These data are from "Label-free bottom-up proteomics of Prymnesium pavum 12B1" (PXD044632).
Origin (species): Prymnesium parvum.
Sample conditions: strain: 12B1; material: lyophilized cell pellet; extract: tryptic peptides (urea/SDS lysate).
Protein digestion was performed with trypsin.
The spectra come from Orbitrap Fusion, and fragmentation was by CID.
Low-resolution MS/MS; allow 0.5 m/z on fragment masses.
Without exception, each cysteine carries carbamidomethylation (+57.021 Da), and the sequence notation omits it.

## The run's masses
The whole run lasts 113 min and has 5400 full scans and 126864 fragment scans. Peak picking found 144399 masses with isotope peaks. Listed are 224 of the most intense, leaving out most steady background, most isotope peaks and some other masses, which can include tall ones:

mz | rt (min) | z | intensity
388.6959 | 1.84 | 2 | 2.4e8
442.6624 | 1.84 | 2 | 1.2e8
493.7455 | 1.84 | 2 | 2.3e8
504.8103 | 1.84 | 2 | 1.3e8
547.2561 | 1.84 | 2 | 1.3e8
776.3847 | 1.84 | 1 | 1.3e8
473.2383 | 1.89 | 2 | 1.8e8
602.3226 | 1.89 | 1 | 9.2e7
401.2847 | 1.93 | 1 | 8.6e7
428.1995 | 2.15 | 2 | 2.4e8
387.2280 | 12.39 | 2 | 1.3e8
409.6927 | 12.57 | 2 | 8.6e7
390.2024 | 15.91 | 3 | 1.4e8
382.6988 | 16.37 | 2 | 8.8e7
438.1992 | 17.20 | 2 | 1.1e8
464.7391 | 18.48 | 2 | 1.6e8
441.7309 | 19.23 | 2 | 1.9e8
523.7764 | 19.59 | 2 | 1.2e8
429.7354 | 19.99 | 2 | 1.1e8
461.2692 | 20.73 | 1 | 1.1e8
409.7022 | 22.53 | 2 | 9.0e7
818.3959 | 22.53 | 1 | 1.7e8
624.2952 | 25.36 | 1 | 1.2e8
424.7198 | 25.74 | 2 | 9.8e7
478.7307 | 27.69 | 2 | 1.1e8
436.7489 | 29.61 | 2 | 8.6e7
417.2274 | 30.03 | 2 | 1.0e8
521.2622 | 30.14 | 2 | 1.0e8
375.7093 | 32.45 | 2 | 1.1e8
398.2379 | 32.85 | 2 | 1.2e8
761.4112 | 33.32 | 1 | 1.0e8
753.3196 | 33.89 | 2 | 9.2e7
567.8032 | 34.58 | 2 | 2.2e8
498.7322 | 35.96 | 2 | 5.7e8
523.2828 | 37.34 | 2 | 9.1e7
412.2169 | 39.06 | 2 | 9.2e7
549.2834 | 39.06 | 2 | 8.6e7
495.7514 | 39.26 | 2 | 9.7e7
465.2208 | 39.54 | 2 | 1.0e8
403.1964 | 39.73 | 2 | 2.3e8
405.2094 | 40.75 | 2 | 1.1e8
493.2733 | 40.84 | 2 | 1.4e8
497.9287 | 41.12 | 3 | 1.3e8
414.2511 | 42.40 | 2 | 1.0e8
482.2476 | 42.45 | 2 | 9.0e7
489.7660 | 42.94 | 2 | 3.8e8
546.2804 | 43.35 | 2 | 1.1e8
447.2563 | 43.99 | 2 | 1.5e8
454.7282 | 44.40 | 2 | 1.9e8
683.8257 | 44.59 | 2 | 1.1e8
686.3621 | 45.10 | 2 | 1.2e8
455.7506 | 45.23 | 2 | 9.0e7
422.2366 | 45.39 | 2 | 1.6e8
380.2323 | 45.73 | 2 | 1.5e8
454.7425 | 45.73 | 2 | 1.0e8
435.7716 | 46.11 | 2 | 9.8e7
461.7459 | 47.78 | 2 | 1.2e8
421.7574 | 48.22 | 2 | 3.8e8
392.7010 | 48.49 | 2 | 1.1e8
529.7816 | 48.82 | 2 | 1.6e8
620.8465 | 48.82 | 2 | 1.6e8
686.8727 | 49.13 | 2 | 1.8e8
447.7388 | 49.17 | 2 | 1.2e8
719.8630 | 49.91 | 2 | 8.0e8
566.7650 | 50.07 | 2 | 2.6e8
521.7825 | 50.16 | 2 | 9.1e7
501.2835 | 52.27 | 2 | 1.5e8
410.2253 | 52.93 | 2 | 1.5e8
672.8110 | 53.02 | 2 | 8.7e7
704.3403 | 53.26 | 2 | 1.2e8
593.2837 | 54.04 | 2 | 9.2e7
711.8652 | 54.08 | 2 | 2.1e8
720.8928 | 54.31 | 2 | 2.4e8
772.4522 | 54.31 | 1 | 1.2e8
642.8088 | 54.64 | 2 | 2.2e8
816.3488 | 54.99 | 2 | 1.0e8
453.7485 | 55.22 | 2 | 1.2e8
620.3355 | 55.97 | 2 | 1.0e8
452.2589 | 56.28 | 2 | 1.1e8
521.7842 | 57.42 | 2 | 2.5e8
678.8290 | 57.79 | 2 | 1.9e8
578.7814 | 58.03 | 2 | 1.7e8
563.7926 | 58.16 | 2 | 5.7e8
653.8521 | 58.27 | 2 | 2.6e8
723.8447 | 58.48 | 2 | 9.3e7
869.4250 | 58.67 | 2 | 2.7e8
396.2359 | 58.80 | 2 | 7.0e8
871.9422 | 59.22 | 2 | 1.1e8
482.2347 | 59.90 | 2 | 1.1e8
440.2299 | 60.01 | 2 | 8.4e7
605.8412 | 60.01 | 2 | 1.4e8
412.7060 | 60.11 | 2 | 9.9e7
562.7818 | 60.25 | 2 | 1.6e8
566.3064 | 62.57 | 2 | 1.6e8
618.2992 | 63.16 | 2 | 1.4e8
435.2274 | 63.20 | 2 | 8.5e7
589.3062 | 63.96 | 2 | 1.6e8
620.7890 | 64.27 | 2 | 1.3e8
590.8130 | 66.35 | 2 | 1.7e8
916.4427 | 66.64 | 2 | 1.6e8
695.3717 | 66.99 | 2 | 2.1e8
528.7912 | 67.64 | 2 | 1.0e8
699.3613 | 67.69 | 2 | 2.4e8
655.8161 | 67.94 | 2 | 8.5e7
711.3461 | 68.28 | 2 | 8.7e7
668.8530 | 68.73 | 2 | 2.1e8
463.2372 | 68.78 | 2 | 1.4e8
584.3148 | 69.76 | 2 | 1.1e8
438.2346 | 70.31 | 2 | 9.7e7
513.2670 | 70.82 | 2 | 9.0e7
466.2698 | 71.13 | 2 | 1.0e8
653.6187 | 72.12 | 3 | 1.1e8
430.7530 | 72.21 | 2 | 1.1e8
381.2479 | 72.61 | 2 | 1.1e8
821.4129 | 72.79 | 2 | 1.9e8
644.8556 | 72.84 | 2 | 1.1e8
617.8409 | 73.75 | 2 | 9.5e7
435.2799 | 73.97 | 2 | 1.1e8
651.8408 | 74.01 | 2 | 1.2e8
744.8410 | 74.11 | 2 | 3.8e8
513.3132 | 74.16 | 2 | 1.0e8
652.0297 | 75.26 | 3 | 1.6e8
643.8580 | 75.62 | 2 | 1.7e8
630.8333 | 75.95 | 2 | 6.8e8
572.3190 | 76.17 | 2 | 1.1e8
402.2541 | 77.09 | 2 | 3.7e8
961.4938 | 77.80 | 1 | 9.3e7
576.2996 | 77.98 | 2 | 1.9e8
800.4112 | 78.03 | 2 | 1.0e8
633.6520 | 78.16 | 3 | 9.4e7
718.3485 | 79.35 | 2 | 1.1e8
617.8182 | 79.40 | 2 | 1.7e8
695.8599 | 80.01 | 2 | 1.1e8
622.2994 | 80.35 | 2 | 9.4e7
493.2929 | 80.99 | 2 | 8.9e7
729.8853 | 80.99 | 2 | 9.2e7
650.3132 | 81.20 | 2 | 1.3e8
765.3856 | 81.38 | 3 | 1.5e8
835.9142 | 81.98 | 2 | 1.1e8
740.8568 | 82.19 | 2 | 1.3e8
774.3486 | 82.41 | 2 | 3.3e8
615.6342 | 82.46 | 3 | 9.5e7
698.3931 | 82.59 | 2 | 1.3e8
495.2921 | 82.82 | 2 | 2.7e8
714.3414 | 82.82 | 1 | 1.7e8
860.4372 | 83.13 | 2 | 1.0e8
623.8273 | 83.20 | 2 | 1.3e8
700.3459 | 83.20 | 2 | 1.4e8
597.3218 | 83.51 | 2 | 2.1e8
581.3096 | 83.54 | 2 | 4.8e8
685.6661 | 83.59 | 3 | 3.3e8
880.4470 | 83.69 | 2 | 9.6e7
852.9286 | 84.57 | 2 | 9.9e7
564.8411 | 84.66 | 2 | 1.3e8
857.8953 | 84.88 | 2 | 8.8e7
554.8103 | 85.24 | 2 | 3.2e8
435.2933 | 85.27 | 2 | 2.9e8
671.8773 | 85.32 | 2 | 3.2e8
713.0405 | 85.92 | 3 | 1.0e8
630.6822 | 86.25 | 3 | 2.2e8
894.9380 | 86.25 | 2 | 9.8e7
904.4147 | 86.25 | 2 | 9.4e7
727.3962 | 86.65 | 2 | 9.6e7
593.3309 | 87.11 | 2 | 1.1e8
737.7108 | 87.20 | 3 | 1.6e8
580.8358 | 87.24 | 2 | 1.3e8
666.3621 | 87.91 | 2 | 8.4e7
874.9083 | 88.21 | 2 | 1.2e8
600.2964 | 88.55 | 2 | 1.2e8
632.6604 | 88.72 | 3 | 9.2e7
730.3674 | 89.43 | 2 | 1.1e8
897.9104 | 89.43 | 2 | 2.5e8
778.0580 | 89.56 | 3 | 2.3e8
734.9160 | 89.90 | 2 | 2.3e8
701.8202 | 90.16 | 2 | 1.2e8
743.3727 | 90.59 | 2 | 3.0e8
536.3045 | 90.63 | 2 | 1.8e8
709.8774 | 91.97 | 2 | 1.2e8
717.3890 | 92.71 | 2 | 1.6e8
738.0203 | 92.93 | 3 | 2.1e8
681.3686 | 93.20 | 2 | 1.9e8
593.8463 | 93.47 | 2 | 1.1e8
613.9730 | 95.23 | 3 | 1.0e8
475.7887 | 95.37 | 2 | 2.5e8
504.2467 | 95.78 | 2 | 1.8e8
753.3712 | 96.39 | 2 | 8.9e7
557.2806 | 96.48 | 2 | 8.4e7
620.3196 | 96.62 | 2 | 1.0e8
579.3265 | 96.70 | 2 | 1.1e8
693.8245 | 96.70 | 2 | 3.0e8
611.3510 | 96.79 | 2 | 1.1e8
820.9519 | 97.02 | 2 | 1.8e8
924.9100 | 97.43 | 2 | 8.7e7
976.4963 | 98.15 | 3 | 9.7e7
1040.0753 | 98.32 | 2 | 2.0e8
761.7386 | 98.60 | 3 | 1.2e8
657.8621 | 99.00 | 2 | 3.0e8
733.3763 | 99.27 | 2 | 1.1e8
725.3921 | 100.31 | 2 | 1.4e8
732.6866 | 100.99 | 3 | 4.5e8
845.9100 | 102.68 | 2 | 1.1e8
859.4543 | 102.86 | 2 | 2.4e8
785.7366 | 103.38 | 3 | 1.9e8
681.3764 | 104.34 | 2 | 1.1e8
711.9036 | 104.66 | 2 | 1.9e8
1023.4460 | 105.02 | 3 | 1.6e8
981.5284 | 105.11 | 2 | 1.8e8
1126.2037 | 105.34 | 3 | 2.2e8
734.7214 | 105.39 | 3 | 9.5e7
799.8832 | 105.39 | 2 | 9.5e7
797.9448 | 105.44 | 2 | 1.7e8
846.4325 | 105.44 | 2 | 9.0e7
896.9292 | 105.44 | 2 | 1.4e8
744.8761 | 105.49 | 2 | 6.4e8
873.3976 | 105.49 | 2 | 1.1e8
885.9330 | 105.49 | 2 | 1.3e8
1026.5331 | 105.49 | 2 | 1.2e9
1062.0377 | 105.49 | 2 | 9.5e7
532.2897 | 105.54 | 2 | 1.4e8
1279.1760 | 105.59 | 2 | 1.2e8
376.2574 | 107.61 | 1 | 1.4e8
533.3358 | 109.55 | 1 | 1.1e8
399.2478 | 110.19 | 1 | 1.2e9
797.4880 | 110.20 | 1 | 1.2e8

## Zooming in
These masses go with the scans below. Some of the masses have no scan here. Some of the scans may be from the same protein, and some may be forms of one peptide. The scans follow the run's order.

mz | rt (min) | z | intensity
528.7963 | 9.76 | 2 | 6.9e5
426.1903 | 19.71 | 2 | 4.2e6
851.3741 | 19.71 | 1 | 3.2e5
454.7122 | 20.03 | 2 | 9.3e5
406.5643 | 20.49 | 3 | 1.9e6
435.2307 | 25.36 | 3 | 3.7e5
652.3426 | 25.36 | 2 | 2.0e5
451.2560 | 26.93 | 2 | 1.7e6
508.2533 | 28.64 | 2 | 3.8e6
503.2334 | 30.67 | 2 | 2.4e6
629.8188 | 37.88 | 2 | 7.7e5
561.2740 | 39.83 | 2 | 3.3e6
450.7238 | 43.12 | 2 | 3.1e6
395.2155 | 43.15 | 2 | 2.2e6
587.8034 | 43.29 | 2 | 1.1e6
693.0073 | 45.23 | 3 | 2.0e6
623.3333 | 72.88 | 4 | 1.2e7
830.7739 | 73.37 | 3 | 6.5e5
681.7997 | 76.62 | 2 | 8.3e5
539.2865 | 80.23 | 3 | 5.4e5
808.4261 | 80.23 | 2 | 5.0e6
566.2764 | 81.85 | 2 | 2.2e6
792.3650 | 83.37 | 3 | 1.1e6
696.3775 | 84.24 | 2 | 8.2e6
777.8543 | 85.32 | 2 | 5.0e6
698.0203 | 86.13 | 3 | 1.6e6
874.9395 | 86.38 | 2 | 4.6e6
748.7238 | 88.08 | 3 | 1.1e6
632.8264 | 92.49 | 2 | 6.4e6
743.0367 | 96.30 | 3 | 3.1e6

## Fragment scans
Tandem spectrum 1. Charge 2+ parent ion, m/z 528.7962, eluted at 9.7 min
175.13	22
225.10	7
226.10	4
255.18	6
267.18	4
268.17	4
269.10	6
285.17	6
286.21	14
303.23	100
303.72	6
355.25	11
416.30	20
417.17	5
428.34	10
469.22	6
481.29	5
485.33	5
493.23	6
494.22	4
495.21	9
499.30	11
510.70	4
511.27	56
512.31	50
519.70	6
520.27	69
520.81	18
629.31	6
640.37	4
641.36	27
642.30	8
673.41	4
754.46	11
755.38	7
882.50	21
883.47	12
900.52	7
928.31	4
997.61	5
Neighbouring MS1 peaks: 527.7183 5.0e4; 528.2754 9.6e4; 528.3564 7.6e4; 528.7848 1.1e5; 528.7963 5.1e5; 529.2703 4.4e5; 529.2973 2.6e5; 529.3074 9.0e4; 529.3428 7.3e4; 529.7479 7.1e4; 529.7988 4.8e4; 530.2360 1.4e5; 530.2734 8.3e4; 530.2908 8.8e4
Fragment assignments: 175.13 [y1]; 303.23 [y2]; 416.30 [y3]; 673.41 [y5]; 900.52 [y7]; 641.36 [b5]; 754.46 [b6]; 882.50 [b7]; 285.17 [y2-H2O]; 286.21 [y2-NH3]; 495.21 [b4-NH3]; 520.27 [parent-H2O^2+]; 417.17 [y3 M+1]; 642.30 [b5 M+1]; 755.38 [b6 M+1]
Best candidate: RVQQEIQR, 90%; else RQVQQLER, 5%
The fragments do not clearly separate these candidates.
Source protein: Radial spoke protein 3 (AB1Y20_016841, A0AB34I979)

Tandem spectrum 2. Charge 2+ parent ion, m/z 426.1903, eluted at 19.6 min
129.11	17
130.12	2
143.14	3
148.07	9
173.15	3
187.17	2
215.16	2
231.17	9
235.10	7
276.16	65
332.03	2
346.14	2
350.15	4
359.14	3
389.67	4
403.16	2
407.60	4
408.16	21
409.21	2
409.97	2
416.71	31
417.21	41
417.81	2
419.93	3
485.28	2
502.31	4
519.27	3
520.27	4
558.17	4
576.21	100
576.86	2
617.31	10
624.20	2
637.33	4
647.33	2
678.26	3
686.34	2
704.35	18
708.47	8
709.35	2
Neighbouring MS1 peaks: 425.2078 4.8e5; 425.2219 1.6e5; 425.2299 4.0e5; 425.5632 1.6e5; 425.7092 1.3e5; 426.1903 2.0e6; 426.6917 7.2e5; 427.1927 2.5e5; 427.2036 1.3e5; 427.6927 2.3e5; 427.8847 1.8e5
Fragment assignments: 148.07 [y1]; 235.10 [y2]; 350.15 [y3]; 576.21 [y5]; 276.16 [b2]; 502.31 [b4]; 617.31 [b5]; 332.03 [y3-H2O]; 558.17 [y5-H2O]; 485.28 [b4-NH3]; 704.35 [y6 or b6]; 417.21 [parent-H2O^2+]
Best candidate: FKPEDSE, 95%
Source protein: DUF2061 domain-containing protein (AB1Y20_013194, A0AB34IKT7)

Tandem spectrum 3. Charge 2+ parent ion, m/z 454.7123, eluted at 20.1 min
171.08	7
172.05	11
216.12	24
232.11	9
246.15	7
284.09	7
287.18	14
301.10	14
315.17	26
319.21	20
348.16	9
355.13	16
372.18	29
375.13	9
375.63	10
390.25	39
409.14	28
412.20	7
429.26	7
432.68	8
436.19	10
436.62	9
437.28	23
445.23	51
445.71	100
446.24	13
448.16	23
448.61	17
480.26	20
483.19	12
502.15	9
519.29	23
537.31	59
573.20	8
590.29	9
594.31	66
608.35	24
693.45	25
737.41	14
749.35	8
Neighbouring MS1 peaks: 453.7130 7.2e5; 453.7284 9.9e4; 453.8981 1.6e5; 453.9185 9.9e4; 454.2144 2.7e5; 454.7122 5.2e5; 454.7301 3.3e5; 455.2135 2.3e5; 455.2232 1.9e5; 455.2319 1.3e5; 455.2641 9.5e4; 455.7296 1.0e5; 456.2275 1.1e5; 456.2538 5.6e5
Fragment assignments: 232.11 [y2]; 319.21 [y3]; 390.25 [y4]; 537.31 [y5]; 608.35 [y6]; 737.41 [y7]; 172.05 [b2]; 301.10 [b3]; 372.18 [b4]; 519.29 [b5]; 590.29 [b6]; 284.09 [b3-NH3]; 355.13 [b4-NH3]; 502.15 [b5-NH3]; 573.20 [b6-NH3]; 445.71 [parent-H2O^2+]
Best candidate: GNEAFASGR, 99%
Source protein: J domain-containing protein (AB1Y20_014146, A0AB34ICV9)

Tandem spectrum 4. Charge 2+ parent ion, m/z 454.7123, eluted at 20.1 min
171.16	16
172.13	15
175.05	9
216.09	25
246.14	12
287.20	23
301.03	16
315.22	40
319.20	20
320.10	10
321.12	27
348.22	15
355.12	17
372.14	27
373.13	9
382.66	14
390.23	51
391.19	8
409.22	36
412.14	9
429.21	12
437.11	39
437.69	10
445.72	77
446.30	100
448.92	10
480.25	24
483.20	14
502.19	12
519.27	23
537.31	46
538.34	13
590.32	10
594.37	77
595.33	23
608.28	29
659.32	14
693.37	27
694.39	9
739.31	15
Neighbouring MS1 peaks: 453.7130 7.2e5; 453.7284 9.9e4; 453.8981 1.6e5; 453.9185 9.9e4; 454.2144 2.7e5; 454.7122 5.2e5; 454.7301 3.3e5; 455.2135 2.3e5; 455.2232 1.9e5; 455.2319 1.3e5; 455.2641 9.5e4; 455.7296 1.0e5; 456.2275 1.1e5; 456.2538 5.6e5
The same precursor as scan 3 and at about the same time. Recurring here: that scan's b2, b4, b5, b6, y3, y4, y5 and y6.
Fragment assignments: 175.05 [y1]; 319.20 [y3]; 390.23 [y4]; 537.31 [y5]; 608.28 [y6]; 172.13 [b2]; 372.14 [b4]; 519.27 [b5]; 590.32 [b6]; 355.12 [b4-NH3]; 502.19 [b5-NH3]; 659.32 [b7-H2O]; 445.72 [parent-H2O^2+]; 373.13 [b4 M+1]; 391.19 [y4 M+1]; 538.34 [y5 M+1]
Best candidate: GNEAFASGR, 99%
Source protein: J domain-containing protein (AB1Y20_014146, A0AB34ICV9)

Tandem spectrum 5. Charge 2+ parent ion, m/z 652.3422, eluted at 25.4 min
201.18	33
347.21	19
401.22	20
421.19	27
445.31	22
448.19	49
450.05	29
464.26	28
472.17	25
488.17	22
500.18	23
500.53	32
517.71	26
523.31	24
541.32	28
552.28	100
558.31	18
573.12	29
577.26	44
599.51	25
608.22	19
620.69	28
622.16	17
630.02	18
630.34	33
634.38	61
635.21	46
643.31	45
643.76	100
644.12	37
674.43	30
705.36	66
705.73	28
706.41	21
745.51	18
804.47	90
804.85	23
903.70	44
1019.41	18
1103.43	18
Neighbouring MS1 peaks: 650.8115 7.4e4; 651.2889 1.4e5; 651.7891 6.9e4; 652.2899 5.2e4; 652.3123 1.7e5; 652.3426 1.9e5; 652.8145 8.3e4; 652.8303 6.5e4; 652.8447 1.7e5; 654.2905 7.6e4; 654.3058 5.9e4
Fragment assignments: 347.21 [y3]; 448.19 [y4]; 577.26 [y5]; 705.36 [y6]; 804.47 [y7]; 903.70 [y8]; 552.28 [y10^2+]; 201.18 [b2]; 401.22 [b4]; 500.53 [b5]; 599.51 [b6]; 643.76 [parent-H2O^2+]
Best candidate: AEAEVVKETATR, 99%
Source protein: DUF2061 domain-containing protein (AB1Y20_013194, A0AB34IKT7)

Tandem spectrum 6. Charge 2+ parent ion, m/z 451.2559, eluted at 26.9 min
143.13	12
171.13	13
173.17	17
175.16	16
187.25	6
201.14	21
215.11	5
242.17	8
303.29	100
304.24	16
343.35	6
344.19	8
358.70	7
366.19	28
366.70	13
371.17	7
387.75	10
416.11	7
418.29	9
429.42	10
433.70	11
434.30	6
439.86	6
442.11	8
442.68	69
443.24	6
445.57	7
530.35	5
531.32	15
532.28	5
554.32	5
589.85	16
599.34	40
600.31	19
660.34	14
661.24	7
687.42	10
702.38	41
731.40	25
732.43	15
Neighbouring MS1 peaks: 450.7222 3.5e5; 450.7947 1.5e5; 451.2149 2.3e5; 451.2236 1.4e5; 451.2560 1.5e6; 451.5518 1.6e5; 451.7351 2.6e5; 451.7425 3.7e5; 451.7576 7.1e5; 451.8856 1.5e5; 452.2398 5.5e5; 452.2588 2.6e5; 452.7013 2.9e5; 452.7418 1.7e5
Fragment assignments: 175.16 [y1]; 303.29 [y2]; 418.29 [y3]; 531.32 [y4]; 660.34 [y5]; 731.40 [y6]; 366.19 [y6^2+]; 171.13 [b2]; 242.17 [b3]; 371.17 [b4]; 599.34 [b6]; 143.13 [a2]; 442.68 [parent-H2O^2+]; 532.28 [y4 M+1]; 600.31 [b6 M+1]; 661.24 [y5 M+1]; 732.43 [y6 M+1]
Best candidate: GIAELDKR, 99%
Source protein: Alanine--tRNA ligase (AB1Y20_018732, A0AB34JSZ8)

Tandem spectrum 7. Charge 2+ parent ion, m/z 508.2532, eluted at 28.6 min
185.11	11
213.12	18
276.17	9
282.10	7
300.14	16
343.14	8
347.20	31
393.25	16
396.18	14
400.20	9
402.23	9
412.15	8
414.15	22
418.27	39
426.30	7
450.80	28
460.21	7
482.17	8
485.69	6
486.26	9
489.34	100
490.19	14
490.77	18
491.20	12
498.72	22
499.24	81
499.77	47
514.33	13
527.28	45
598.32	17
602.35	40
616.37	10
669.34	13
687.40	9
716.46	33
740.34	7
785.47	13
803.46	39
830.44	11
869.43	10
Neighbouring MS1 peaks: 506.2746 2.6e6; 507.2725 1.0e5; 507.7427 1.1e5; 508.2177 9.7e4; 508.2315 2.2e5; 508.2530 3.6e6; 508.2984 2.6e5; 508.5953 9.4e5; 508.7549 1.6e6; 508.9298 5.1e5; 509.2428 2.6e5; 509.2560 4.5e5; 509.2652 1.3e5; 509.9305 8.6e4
Fragment assignments: 276.17 [y2]; 347.20 [y3]; 418.27 [y4]; 489.34 [y5]; 602.35 [y6]; 716.46 [y7]; 803.46 [y8]; 402.23 [y8^2+]; 450.80 [y9^2+]; 213.12 [b2]; 300.14 [b3]; 414.15 [b4]; 527.28 [b5]; 598.32 [b6]; 669.34 [b7]; 740.34 [b8]; 869.43 [b9]; 400.20 [y4-H2O]; 785.47 [y8-H2O]; 393.25 [y8-H2O^2+]; 282.10 [b3-H2O]; 396.18 [b4-H2O]; 185.11 [a2]; 499.24 [parent-H2O^2+]; 490.19 [y5 M+1]
Best candidate: DPSNIAAAEK, 99%
Source protein: Alanine--tRNA ligase (AB1Y20_018732, A0AB34JSZ8)

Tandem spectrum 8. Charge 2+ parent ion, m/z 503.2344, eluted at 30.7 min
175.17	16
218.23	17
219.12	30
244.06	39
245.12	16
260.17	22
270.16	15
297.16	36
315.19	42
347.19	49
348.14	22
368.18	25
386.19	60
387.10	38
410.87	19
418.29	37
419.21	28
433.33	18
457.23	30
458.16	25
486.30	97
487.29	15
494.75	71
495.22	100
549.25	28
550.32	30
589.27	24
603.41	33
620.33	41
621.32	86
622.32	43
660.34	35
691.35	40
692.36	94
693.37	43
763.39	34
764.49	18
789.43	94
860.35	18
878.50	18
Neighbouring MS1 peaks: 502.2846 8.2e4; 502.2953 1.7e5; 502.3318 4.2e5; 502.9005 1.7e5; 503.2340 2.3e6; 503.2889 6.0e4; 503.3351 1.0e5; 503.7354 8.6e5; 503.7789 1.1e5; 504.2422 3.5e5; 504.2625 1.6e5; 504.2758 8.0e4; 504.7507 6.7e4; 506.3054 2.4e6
Fragment assignments: 218.23 [y2]; 347.19 [y3]; 418.29 [y4]; 549.25 [y5]; 620.33 [y6]; 691.35 [y7]; 244.06 [b3]; 315.19 [b4]; 386.19 [b5]; 457.23 [b6]; 297.16 [b4-H2O]; 368.18 [b5-H2O]
Best candidate: GDAAAAMAEAK, 99%
Source protein: Alanine--tRNA ligase (AB1Y20_018732, A0AB34JSZ8)

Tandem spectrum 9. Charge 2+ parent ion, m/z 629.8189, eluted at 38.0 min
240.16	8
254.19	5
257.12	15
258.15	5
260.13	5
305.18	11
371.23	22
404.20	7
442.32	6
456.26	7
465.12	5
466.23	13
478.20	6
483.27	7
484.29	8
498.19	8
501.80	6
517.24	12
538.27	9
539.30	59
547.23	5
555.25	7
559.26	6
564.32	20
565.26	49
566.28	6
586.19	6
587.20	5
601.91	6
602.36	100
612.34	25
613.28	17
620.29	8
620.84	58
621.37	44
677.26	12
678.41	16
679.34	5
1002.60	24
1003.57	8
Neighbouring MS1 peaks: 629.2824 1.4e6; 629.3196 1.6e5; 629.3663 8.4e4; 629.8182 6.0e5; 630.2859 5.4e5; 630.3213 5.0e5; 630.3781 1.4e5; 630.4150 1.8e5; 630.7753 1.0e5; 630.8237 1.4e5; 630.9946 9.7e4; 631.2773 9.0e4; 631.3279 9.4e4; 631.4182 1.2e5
Fragment assignments: 478.20 [y4]; 565.26 [y5]; 678.41 [y6]; 1002.60 [y9]; 501.80 [y9^2+]; 257.12 [b3]; 547.23 [y5-H2O]; 240.16 [b3-NH3]; 465.12 [b5-NH3]; 564.32 [b6-NH3]; 677.26 [b7-NH3]; 620.84 [parent-H2O^2+]; 566.28 [y5 M+1]; 679.34 [y6 M+1]; 1003.57 [y9 M+1]
Best candidate: QGAPQVISESSR, 90%
Source protein: J domain-containing protein (AB1Y20_014146, A0AB34ICV9)

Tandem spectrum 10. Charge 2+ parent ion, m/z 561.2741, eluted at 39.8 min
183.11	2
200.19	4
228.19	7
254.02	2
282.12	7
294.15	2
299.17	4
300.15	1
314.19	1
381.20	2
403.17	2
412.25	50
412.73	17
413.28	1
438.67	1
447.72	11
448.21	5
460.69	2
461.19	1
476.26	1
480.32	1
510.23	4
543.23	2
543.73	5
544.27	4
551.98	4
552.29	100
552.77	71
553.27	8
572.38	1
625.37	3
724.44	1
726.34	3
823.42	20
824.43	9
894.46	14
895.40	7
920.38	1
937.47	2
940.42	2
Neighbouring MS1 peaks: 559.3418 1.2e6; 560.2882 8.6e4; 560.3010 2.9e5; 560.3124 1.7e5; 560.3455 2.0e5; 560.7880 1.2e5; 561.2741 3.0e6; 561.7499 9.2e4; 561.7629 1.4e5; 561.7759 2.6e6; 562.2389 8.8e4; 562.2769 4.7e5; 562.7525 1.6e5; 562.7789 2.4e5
Fragment assignments: 381.20 [y3]; 510.23 [y4]; 625.37 [y5]; 726.34 [y6]; 823.42 [y7]; 412.25 [y7^2+]; 894.46 [y8]; 447.72 [y8^2+]; 228.19 [b2]; 299.17 [b3]; 282.12 [b3-NH3]; 200.19 [a2]; 552.29 [parent-H2O^2+]; 824.43 [y7 M+1]; 895.40 [y8 M+1]
Best candidate: QVAPTDESFK, 99%
Source protein: Alanine--tRNA ligase (AB1Y20_018732, A0AB34JSZ8)

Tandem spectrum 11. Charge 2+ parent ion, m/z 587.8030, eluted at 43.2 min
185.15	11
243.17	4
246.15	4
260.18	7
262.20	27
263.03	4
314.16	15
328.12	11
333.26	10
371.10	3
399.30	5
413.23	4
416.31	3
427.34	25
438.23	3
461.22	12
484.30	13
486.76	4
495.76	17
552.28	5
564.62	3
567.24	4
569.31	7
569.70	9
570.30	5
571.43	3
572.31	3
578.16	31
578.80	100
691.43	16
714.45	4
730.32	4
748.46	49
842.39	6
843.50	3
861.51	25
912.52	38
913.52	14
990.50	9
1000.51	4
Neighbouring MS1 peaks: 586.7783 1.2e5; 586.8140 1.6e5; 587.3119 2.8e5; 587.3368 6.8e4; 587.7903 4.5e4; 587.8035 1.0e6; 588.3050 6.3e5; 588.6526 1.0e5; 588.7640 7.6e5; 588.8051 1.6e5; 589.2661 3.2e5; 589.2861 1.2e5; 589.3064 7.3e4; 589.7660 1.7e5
Fragment assignments: 246.15 [y2]; 333.26 [y3]; 461.22 [y4]; 691.43 [y6]; 748.46 [y7]; 861.51 [y8]; 990.50 [y9]; 495.76 [y9^2+]; 552.28 [y10^2+]; 185.15 [b2]; 314.16 [b3]; 427.34 [b4]; 484.30 [b5]; 714.45 [b7]; 842.39 [b8]; 1000.51 [b10]; 572.31 [y5-H2O]; 730.32 [y7-H2O]; 567.24 [b6-H2O]; 912.52 [b9-NH3]; 399.30 [a4]; 578.80 [parent-H2O^2+]; 913.52 [b9-NH3 M+1]
Best candidate: ALELGTEQSAR, 99%
Source protein: J domain-containing protein (AB1Y20_014146, A0AB34ICV9)

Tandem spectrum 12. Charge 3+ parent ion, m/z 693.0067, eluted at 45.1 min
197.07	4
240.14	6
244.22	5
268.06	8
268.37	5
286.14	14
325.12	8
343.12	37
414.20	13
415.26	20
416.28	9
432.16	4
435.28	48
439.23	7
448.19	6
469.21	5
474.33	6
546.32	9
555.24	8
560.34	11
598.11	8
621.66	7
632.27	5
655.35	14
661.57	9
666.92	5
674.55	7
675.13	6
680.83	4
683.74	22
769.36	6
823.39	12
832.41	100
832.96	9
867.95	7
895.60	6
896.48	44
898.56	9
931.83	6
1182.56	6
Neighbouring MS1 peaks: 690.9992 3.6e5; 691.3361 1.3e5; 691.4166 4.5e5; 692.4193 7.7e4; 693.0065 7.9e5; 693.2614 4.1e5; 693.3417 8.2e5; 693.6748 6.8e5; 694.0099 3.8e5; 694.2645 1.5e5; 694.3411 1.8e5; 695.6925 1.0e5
Fragment assignments: 560.34 [y6]; 661.57 [y7]; 895.60 [y9]; 448.19 [y9^2+]; 666.92 [y13^2+]; 832.41 [y16^2+]; 867.95 [y17^2+]; 896.48 [y18^2+]; 931.83 [y19^2+]; 655.35 [y20^3+]; 286.14 [b3]; 343.12 [b4]; 414.20 [b5]; 1182.56 [b12]; 823.39 [y16-H2O^2+]; 197.07 [b2-H2O]; 268.06 [b3-H2O]; 325.12 [b4-H2O]
Best candidate: [+42.0106]-ATAGAPYAHATQPHTVAASGR, 99%
Source protein: Radial spoke protein 3 (AB1Y20_016841, A0AB34I979)

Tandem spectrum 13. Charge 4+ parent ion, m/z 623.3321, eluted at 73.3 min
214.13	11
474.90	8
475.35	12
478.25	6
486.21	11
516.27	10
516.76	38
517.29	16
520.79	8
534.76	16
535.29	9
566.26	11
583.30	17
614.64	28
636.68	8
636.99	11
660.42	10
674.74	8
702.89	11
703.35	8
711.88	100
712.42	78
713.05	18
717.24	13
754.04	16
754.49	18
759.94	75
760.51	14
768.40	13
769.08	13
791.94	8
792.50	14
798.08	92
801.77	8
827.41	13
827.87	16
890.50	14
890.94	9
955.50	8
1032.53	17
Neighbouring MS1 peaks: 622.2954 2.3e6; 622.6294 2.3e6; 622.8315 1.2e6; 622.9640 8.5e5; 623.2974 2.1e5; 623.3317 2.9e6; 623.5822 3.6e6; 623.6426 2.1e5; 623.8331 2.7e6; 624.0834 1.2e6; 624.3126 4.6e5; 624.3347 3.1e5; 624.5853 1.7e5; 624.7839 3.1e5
Fragment assignments: 660.42 [y6]; 711.88 [y13^2+]; 768.40 [y14^2+]; 890.50 [y16^2+]; 636.99 [y17^3+]; 674.74 [y18^3+]; 717.24 [y19^3+]; 759.94 [y20^3+]; 798.08 [y21^3+]; 214.13 [b2]; 583.30 [b5]; 955.50 [b8]; 478.25 [b8^2+]; 534.76 [b9^2+]; 702.89 [y13-H2O^2+]; 791.94 [y21-H2O^3+]; 566.26 [b5-NH3]
Best candidate: VNQQIKDELPVHTQEASLELAK, 90%
Source protein: Alanine--tRNA ligase (AB1Y20_018732, A0AB34JSZ8)

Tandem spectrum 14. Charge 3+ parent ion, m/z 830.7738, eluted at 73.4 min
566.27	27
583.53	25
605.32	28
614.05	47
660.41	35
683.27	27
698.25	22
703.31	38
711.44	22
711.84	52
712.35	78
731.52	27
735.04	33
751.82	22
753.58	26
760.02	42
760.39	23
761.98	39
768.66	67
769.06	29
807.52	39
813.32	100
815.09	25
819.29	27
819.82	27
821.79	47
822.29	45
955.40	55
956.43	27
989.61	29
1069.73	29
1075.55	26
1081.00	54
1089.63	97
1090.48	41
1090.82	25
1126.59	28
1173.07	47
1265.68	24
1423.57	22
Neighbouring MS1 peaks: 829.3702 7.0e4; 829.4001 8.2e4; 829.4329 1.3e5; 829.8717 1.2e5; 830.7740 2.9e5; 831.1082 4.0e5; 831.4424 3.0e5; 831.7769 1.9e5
Same neutral mass as scan 13, in a different charge state and at about the same time. The peaks in common include that scan's b8, y6, y13^2+ and y14^2+.
Fragment assignments: 660.41 [y6]; 731.52 [y7]; 1089.63 [y10]; 614.05 [y11^2+]; 712.35 [y13^2+]; 768.66 [y14^2+]; 1075.55 [y19^2+]; 711.44 [b6]; 955.40 [b8]; 583.53 [b10^2+]; 751.82 [b13^2+]; 1081.00 [b19^2+]; 1173.07 [b21^2+]; 566.27 [b5-NH3]; 956.43 [b8 M+1]; 1090.48 [y10 M+1]
Best candidate: VNQQIKDELPVHTQEASLELAK, 99%
Source protein: Alanine--tRNA ligase (AB1Y20_018732, A0AB34JSZ8)

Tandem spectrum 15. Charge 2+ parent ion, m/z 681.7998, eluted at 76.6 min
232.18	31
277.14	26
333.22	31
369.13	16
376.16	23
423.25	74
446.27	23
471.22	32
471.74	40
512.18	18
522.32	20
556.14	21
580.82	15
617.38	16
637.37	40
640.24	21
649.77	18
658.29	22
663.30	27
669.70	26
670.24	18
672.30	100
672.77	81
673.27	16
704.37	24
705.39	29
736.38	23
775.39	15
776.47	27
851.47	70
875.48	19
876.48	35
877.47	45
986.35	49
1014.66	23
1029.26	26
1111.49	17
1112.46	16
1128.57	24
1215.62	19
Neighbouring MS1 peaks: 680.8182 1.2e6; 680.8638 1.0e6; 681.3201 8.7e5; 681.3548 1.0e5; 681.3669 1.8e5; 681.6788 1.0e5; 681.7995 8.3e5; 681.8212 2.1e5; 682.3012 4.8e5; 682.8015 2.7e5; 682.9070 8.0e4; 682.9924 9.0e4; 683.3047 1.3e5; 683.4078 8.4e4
Fragment assignments: 423.25 [y3]; 522.32 [y4]; 637.37 [y5]; 736.38 [y6]; 851.47 [y7]; 1014.66 [y8]; 1128.57 [y9]; 1215.62 [y10]; 512.18 [b4]; 1111.49 [y9-NH3]; 672.77 [parent-H2O^2+]
Best candidate: M[+15.9949]SNYDVDVFTR, 99%
Source protein: Alanine--tRNA ligase (AB1Y20_018732, A0AB34JSZ8)

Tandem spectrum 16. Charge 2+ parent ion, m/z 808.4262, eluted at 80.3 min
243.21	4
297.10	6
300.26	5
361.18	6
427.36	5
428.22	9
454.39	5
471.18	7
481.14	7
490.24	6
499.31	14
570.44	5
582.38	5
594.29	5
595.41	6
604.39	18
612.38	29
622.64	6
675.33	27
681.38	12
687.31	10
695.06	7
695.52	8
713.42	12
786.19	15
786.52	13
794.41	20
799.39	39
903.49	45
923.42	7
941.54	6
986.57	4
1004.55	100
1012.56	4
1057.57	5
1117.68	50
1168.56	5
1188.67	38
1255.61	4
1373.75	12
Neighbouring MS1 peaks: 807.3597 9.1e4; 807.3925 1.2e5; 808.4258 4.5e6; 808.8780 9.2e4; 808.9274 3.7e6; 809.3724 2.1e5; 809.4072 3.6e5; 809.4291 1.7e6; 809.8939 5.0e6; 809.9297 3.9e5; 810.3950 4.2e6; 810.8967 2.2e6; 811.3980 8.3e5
Fragment assignments: 361.18 [y3]; 490.24 [y4]; 604.39 [y5]; 675.33 [y6]; 903.49 [y8]; 1004.55 [y9]; 1117.68 [y10]; 1188.67 [y11]; 1373.75 [y13]; 687.31 [y13^2+]; 243.21 [b2]; 300.26 [b3]; 428.22 [b4]; 499.31 [b5]; 612.38 [b6]; 713.42 [b7]; 941.54 [b9]; 1012.56 [b10]; 1255.61 [b12]; 786.52 [y7-H2O]; 986.57 [y9-H2O]; 481.14 [b5-H2O]; 594.29 [b6-H2O]; 595.41 [b6-NH3]; 695.52 [b7-H2O]; 794.41 [b8-H2O]; 923.42 [b9-H2O]; 799.39 [parent-H2O^2+]
Best candidate: LEGQALTVEANELTK, 99%
Source protein: Alanine--tRNA ligase (AB1Y20_018732, A0AB34JSZ8)

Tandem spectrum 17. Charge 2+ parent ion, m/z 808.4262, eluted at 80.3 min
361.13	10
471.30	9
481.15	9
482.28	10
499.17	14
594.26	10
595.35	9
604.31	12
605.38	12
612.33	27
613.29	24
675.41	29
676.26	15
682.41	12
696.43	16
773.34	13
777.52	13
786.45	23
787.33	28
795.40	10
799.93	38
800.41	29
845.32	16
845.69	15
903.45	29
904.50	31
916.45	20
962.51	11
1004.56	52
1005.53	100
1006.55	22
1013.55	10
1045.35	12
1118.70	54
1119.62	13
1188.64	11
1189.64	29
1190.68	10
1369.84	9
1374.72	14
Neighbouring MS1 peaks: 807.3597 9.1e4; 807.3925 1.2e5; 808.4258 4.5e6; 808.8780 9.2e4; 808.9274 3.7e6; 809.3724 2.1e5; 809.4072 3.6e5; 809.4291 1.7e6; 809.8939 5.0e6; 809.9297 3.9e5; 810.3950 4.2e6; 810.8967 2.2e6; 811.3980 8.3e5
The same precursor as scan 16 and at about the same time. Shared peaks include that scan's b5, b6, y3, y5, y6, y8, y9 and y11.
Fragment assignments: 361.13 [y3]; 604.31 [y5]; 675.41 [y6]; 903.45 [y8]; 1004.56 [y9]; 1188.64 [y11]; 499.17 [b5]; 612.33 [b6]; 786.45 [y7-H2O]; 481.15 [b5-H2O]; 482.28 [b5-NH3]; 594.26 [b6-H2O]; 696.43 [b7-NH3]; 795.40 [b8-NH3]; 471.30 [a5]; 676.26 [y6 M+1]
Best candidate: LEGQALTVEANELTK, 99%
Source protein: Alanine--tRNA ligase (AB1Y20_018732, A0AB34JSZ8)

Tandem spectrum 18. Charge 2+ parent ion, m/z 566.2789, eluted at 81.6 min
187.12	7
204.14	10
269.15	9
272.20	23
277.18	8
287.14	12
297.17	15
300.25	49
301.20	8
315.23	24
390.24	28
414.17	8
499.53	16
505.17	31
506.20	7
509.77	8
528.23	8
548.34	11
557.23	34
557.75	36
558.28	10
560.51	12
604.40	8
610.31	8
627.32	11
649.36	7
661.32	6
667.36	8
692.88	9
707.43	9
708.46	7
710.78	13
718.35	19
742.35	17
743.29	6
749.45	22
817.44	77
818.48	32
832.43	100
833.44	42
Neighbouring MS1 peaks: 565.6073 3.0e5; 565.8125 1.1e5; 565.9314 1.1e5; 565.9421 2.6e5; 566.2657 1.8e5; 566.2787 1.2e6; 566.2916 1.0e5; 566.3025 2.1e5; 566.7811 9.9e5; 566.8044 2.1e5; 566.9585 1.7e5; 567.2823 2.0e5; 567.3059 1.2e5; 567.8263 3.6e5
Fragment assignments: 204.14 [y2]; 390.24 [y3]; 505.17 [y4]; 604.40 [y5]; 718.35 [y6]; 832.43 [y7]; 509.77 [y8^2+]; 300.25 [b2]; 414.17 [b3]; 528.23 [b4]; 627.32 [b5]; 742.35 [b6]; 187.12 [y2-NH3]; 610.31 [b5-NH3]; 272.20 [a2]; 557.75 [parent-H2O^2+]; 506.20 [y4 M+1]; 743.29 [b6 M+1]; 833.44 [y7 M+1]
Best candidate: LWNNVDWGK, 99%
Source protein: DUF2061 domain-containing protein (AB1Y20_013194, A0AB34IKT7)

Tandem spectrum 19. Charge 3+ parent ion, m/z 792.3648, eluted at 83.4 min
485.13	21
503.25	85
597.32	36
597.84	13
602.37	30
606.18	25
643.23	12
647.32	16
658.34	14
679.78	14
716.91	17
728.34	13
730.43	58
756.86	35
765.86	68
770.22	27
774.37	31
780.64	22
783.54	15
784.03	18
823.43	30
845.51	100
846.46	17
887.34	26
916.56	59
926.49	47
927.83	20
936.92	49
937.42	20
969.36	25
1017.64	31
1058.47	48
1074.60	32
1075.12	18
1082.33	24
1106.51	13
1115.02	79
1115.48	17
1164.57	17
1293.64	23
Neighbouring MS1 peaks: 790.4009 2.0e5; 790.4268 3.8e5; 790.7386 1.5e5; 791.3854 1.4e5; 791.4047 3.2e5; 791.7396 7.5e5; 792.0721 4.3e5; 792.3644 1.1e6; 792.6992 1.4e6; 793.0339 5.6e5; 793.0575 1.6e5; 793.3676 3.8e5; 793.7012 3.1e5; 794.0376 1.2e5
Fragment assignments: 503.25 [y4]; 602.37 [y5]; 730.43 [y6]; 845.51 [y7]; 916.56 [y8]; 1017.64 [y9]; 1164.57 [y10]; 1293.64 [y11]; 647.32 [y11^2+]; 770.22 [b8]; 969.36 [b10]; 1082.33 [b11]; 606.18 [b12^2+]; 679.78 [b13^2+]; 765.86 [b15^2+]; 823.43 [b16^2+]; 887.34 [b17^2+]; 936.92 [b18^2+]; 1058.47 [b20^2+]; 1115.02 [b21^2+]; 597.32 [b12-H2O^2+]; 756.86 [b15-H2O^2+]; 927.83 [b18-H2O^2+]; 485.13 [b10^2+ or y4-H2O]; 846.46 [y7 M+1]
Best candidate: AGGHFGDQQAIEM[+15.9949]TADQVDQLK, 99%
Source protein: Alanine--tRNA ligase (AB1Y20_018732, A0AB34JSZ8)

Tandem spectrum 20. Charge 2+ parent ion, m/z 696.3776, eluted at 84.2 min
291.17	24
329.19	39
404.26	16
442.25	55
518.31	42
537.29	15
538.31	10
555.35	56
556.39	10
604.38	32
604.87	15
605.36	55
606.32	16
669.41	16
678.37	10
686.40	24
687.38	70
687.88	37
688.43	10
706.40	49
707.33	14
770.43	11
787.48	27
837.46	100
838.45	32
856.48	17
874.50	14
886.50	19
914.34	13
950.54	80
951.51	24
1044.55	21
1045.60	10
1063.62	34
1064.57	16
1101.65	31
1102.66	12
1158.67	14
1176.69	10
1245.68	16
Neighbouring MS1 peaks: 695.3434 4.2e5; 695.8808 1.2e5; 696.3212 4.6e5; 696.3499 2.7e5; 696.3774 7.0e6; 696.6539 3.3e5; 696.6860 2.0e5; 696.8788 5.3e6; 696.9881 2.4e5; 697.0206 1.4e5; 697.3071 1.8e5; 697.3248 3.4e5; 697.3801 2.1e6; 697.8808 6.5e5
Fragment assignments: 886.50 [y8]; 1044.55 [y10]; 604.38 [y11^2+]; 1245.68 [b12]; 787.48 [b8-NH3]; 687.38 [parent-H2O^2+]; 1045.60 [y10 M+1]
Best candidate: ALYGTGQLEQALK, 90%
Source protein: J domain-containing protein (AB1Y20_014146, A0AB34ICV9)

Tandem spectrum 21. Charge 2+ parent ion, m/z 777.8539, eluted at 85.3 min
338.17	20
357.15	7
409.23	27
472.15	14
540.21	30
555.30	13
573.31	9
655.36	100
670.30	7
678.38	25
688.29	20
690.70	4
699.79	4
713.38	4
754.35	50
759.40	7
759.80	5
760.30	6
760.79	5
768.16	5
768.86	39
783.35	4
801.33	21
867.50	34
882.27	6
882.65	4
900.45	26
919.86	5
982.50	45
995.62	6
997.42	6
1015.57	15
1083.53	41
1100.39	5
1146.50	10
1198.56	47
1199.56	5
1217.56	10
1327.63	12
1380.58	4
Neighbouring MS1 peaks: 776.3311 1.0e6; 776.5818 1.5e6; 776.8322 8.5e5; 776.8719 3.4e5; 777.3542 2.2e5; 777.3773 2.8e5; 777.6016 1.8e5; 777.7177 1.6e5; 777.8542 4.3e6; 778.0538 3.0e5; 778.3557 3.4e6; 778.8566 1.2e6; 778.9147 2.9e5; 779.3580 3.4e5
Fragment assignments: 338.17 [y2]; 409.23 [y3]; 540.21 [y4]; 655.36 [y5]; 754.35 [y6]; 867.50 [y7]; 982.50 [y8]; 1083.53 [y9]; 1198.56 [y10]; 1327.63 [y11]; 699.79 [y12^2+]; 357.15 [b4]; 472.15 [b5]; 573.31 [b6]; 688.29 [b7]; 801.33 [b8]; 900.45 [b9]; 1015.57 [b10]; 1146.50 [b11]; 1217.56 [b12]; 555.30 [b6-H2O]; 670.30 [b7-H2O]; 783.35 [b8-H2O]; 997.42 [b10-H2O]; 768.86 [parent-H2O^2+]
Best candidate: VGAEDTDLVDMAYR, 99%
Source protein: Alanine--tRNA ligase (AB1Y20_018732, A0AB34JSZ8)

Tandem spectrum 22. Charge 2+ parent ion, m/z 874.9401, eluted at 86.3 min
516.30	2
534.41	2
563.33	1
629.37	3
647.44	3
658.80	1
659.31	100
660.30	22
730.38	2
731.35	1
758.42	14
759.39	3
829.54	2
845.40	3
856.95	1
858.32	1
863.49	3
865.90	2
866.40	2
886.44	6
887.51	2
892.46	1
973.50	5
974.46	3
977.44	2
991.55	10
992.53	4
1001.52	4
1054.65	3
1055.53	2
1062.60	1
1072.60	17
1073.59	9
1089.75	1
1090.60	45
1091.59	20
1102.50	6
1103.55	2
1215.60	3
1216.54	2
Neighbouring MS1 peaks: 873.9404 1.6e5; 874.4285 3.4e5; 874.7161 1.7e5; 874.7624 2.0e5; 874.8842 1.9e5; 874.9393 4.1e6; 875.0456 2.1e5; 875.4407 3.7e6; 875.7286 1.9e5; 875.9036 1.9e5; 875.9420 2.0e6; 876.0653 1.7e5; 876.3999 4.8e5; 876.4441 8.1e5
Fragment assignments: 659.31 [y6]; 758.42 [y7]; 886.44 [y9]; 1001.52 [y10]; 1102.50 [y11]; 1215.60 [y12]; 647.44 [b6]; 863.49 [b8]; 991.55 [b10]; 1090.60 [b11]; 629.37 [b6-H2O]; 730.38 [b7-H2O]; 845.40 [b8-H2O]; 973.50 [b10-H2O]; 1072.60 [b11-H2O]; 660.30 [y6 M+1]; 731.35 [b7-H2O M+1]; 759.39 [y7 M+1]; 887.51 [y9 M+1]; 974.46 [b10-H2O M+1]; 992.53 [b10 M+1]; 1073.59 [b11-H2O M+1]; 1091.59 [b11 M+1]; 1103.55 [y11 M+1]; 1216.54 [y12 M+1]
Best candidate: TLTFAITDGAVPSNEGR, 90%
Source protein: Alanine--tRNA ligase (AB1Y20_018732, A0AB34JSZ8)

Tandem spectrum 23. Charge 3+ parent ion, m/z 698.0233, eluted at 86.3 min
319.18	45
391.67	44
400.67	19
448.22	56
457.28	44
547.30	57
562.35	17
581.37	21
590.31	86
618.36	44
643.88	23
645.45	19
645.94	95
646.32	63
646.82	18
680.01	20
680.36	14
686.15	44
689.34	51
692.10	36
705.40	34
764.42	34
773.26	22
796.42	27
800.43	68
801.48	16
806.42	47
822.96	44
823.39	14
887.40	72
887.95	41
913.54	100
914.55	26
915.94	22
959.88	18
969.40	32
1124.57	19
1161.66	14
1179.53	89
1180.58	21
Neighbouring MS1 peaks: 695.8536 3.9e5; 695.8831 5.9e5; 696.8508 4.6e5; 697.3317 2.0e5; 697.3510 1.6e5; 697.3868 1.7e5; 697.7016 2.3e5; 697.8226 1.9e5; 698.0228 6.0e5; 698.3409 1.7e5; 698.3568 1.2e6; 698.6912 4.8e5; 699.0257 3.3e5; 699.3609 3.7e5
Fragment assignments: 319.18 [y3]; 448.22 [y4]; 547.30 [y5]; 618.36 [y6]; 705.40 [y7]; 806.42 [y8]; 969.40 [y9]; 1179.53 [y11]; 590.31 [y11^2+]; 800.43 [b8]; 400.67 [b8^2+]; 913.54 [b9]; 457.28 [b9^2+]; 562.35 [b11^2+]; 643.88 [b12^2+]; 822.96 [b16^2+]; 887.40 [b17^2+]; 915.94 [b18^2+]; 1161.66 [y11-H2O]; 581.37 [y11-H2O^2+]; 764.42 [b15-H2O^2+]; 773.26 [b15^2+ or y15-H2O^2+]; 692.10 [parent-H2O^3+]; 801.48 [b8 M+1]; 914.55 [b9 M+1]; 1180.58 [y11 M+1]
Best candidate: RADDAVTALPLYTSAVEGSR, 99%
Source protein: Uncharacterized protein (AB1Y20_012976, A0AB34IJX0)

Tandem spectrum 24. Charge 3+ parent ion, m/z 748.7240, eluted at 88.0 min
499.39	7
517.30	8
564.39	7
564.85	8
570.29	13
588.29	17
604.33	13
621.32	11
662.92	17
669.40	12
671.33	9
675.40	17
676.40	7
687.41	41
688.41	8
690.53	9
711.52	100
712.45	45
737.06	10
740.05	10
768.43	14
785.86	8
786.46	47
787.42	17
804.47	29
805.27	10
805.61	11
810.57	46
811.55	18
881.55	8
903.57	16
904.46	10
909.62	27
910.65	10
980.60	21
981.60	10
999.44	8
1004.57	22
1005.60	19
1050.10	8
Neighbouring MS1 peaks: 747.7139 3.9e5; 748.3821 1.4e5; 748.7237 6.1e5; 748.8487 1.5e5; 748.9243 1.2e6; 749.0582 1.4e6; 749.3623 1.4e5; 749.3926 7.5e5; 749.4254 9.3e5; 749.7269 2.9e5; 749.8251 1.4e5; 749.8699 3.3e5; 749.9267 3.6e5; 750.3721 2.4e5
Compared with scan 16, the neutral mass is about 628.31 Da heavier. The peaks in common include that scan's y5, y6, y8, y9 and y13^2+.
Fragment assignments: 604.33 [y5]; 675.40 [y6]; 804.47 [y7]; 903.57 [y8]; 1004.57 [y9]; 687.41 [y13^2+]; 564.39 [b11^2+]; 621.32 [b12^2+]; 671.33 [b13^2+]; 785.86 [b15^2+]; 786.46 [y7-H2O]; 676.40 [y6 M+1]; 904.46 [y8 M+1]
Best candidate: VNEASKLEGQALTVEANELTK, 90%
Source protein: Alanine--tRNA ligase (AB1Y20_018732, A0AB34JSZ8)

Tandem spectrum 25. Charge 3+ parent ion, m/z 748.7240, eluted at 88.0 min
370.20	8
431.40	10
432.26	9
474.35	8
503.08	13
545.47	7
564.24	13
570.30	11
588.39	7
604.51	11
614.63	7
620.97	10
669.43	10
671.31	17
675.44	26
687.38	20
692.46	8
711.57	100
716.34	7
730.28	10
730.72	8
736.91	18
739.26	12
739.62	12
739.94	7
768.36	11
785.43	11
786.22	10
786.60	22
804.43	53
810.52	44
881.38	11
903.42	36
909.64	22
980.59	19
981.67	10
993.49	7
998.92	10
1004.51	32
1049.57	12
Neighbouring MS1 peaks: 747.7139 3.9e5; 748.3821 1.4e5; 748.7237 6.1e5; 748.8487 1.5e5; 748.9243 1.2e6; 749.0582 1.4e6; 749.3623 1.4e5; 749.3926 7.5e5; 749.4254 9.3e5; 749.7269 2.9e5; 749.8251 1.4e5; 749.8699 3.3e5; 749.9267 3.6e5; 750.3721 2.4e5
The same precursor as scan 24 and at about the same time. The peaks in common include scan 24's b12^2+, b13^2+, b15^2+, y6, y7, y8, y9 and y13^2+.
Fragment assignments: 675.44 [y6]; 804.43 [y7]; 903.42 [y8]; 1004.51 [y9]; 503.08 [y9^2+]; 687.38 [y13^2+]; 564.24 [b11^2+]; 620.97 [b12^2+]; 671.31 [b13^2+]; 785.43 [b15^2+]; 998.92 [b19^2+]; 1049.57 [b20^2+]
Best candidate: VNEASKLEGQALTVEANELTK, 90%
Source protein: Alanine--tRNA ligase (AB1Y20_018732, A0AB34JSZ8)

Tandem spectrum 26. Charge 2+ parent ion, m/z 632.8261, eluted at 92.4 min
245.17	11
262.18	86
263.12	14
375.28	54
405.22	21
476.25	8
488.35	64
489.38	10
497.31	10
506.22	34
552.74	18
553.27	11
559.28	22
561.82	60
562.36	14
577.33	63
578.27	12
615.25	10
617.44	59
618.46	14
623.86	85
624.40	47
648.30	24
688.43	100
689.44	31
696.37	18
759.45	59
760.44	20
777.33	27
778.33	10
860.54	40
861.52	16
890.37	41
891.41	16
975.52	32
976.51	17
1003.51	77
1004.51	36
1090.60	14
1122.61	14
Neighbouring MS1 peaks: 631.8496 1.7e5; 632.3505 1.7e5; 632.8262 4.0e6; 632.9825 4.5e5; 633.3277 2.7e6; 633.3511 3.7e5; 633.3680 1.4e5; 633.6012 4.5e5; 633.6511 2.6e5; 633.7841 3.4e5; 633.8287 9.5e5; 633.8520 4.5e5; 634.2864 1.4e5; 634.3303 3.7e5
Fragment assignments: 375.28 [y3]; 488.35 [y4]; 617.44 [y5]; 688.43 [y6]; 759.45 [y7]; 860.54 [y8]; 975.52 [y9]; 1122.61 [y10]; 561.82 [y10^2+]; 405.22 [b4]; 506.22 [b5]; 577.33 [b6]; 648.30 [b7]; 777.33 [b8]; 890.37 [b9]; 1003.51 [b10]; 1090.60 [b11]; 245.17 [y2-NH3]; 559.28 [b6-H2O]; 262.18 [y2 or a3]; 623.86 [parent-H2O^2+]; 489.38 [y4 M+1]; 578.27 [b6 M+1]; 618.46 [y5 M+1]; 689.44 [y6 M+1]; 760.44 [y7 M+1]; 778.33 [b8 M+1]; 861.52 [y8 M+1]; 891.41 [b9 M+1]; 976.51 [y9 M+1]; 1004.51 [b10 M+1]
Best candidate: AAFDTAAELLSR, 99%
Source protein: Alanine--tRNA ligase (AB1Y20_018732, A0AB34JSZ8)

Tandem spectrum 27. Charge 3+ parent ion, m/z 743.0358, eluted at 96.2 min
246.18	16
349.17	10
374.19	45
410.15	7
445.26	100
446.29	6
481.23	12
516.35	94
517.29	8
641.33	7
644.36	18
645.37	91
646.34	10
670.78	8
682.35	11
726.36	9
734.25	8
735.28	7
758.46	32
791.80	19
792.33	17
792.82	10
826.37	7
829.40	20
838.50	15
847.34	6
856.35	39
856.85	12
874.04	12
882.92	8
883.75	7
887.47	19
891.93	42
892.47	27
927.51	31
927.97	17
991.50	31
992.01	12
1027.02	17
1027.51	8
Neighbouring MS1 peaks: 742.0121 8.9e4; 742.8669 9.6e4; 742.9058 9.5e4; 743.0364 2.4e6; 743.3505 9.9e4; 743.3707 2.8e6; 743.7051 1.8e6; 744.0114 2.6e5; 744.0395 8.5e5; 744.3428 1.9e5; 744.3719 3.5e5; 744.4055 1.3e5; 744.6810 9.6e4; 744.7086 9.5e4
Fragment assignments: 246.18 [y2]; 374.19 [y3]; 445.26 [y4]; 516.35 [y5]; 645.37 [y6]; 758.46 [y7]; 887.47 [y8]; 874.04 [y16^2+]; 410.15 [b3]; 481.23 [b4]; 644.36 [b5]; 829.40 [b7]; 670.78 [b12^2+]; 791.80 [b14^2+]; 856.35 [b15^2+]; 891.93 [b16^2+]; 927.51 [b17^2+]; 991.50 [b18^2+]; 1027.02 [b19^2+]; 726.36 [b13-H2O^2+]; 847.34 [b15-H2O^2+]; 882.92 [b16-H2O^2+]; 446.29 [y4 M+1]; 517.29 [y5 M+1]; 646.34 [y6 M+1]
Best candidate: FDFAYGKPLTEAELEAAQAR, 99%
Source protein: Alanine--tRNA ligase (AB1Y20_018732, A0AB34JSZ8)

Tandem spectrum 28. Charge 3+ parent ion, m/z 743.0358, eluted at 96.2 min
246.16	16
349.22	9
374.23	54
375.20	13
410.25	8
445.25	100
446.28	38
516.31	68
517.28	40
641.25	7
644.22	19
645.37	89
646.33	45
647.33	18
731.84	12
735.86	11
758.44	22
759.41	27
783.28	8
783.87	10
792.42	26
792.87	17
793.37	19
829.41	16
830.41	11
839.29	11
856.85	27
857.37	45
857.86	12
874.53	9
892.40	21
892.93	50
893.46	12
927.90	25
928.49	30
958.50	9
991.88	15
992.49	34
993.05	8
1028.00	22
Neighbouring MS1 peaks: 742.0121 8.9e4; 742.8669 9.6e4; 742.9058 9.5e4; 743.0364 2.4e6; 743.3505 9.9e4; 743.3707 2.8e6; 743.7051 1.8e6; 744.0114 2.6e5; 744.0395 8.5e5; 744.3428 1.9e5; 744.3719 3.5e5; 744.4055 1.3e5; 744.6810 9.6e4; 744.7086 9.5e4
The same precursor as scan 27 and at about the same time. The peaks in common include scan 27's b17^2+, b18^2+, y2, y3, y4, y5, y6 and y7.
Fragment assignments: 246.16 [y2]; 374.23 [y3]; 445.25 [y4]; 516.31 [y5]; 645.37 [y6]; 758.44 [y7]; 958.50 [y9]; 792.87 [y15^2+]; 410.25 [b3]; 644.22 [b5]; 829.41 [b7]; 856.85 [b15^2+]; 892.40 [b16^2+]; 927.90 [b17^2+]; 991.88 [b18^2+]; 375.20 [y3 M+1]; 446.28 [y4 M+1]; 646.33 [y6 M+1]
Best candidate: FDFAYGKPLTEAELEAAQAR, 99%
Source protein: Alanine--tRNA ligase (AB1Y20_018732, A0AB34JSZ8)

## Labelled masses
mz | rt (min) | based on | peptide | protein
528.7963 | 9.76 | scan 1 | RVQQEIQR | Radial spoke protein 3 (A0AB34I979)
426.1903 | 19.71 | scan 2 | FKPEDSE | DUF2061 domain-containing protein (A0AB34IKT7)
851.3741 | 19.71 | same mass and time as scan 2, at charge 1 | FKPEDSE | DUF2061 domain-containing protein (A0AB34IKT7)
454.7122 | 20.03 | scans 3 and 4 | GNEAFASGR | J domain-containing protein (A0AB34ICV9)
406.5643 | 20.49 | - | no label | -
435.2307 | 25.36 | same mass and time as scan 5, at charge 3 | AEAEVVKETATR | DUF2061 domain-containing protein (A0AB34IKT7)
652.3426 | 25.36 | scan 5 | AEAEVVKETATR | DUF2061 domain-containing protein (A0AB34IKT7)
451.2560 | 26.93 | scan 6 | GIAELDKR | Alanine--tRNA ligase (A0AB34JSZ8)
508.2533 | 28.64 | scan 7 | DPSNIAAAEK | Alanine--tRNA ligase (A0AB34JSZ8)
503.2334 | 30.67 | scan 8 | GDAAAAMAEAK | Alanine--tRNA ligase (A0AB34JSZ8)
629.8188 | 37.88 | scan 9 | QGAPQVISESSR | J domain-containing protein (A0AB34ICV9)
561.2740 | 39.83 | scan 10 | QVAPTDESFK | Alanine--tRNA ligase (A0AB34JSZ8)
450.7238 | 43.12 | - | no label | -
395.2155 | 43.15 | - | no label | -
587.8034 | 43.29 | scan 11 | ALELGTEQSAR | J domain-containing protein (A0AB34ICV9)
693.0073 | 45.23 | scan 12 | [+42.0106]-ATAGAPYAHATQPHTVAASGR | Radial spoke protein 3 (A0AB34I979)
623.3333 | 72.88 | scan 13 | VNQQIKDELPVHTQEASLELAK | Alanine--tRNA ligase (A0AB34JSZ8)
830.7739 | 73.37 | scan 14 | VNQQIKDELPVHTQEASLELAK | Alanine--tRNA ligase (A0AB34JSZ8)
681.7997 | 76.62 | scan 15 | M[+15.9949]SNYDVDVFTR | Alanine--tRNA ligase (A0AB34JSZ8)
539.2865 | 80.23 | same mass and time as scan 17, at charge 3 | LEGQALTVEANELTK | Alanine--tRNA ligase (A0AB34JSZ8)
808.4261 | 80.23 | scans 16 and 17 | LEGQALTVEANELTK | Alanine--tRNA ligase (A0AB34JSZ8)
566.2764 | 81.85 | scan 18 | LWNNVDWGK | DUF2061 domain-containing protein (A0AB34IKT7)
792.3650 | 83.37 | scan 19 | AGGHFGDQQAIEM[+15.9949]TADQVDQLK | Alanine--tRNA ligase (A0AB34JSZ8)
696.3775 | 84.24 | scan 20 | ALYGTGQLEQALK | J domain-containing protein (A0AB34ICV9)
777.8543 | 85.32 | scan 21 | VGAEDTDLVDMAYR | Alanine--tRNA ligase (A0AB34JSZ8)
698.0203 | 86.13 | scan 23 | RADDAVTALPLYTSAVEGSR | Uncharacterized protein (A0AB34IJX0)
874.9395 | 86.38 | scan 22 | TLTFAITDGAVPSNEGR | Alanine--tRNA ligase (A0AB34JSZ8)
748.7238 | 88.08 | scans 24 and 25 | VNEASKLEGQALTVEANELTK | Alanine--tRNA ligase (A0AB34JSZ8)
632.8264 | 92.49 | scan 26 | AAFDTAAELLSR | Alanine--tRNA ligase (A0AB34JSZ8)
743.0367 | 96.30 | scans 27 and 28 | FDFAYGKPLTEAELEAAQAR | Alanine--tRNA ligase (A0AB34JSZ8)

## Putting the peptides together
- Scans 1 and 12: 2 peptides of Radial spoke protein 3 (AB1Y20_016841, A0AB34I979). These scans cover residues 2-22 and 223-230 of its 374 residues.
- Scans 2, 5 and 18: 3 peptides of DUF2061 domain-containing protein (AB1Y20_013194, A0AB34IKT7). These scans cover residues 59-70, 121-129 and 199-205 of its 205 residues.
- Scans 3, 4, 9, 11 and 20: 4 peptides of J domain-containing protein (AB1Y20_014146, A0AB34ICV9). These scans cover residues 284-294, 328-339, 357-369 and 401-409 of its 647 residues.
- Scans 6, 7, 8, 10, 13, 14, 15, 16, 17, 19, 21, 22, 24, 25, 26, 27 and 28: 13 peptides of Alanine--tRNA ligase (AB1Y20_018732, A0AB34JSZ8). These scans cover residues 368-378, 397-410, 418-434, 503-510, 568-589, 593-602, 744-785, 871-903, 935-945 and 1042-1051 of its 1061 residues.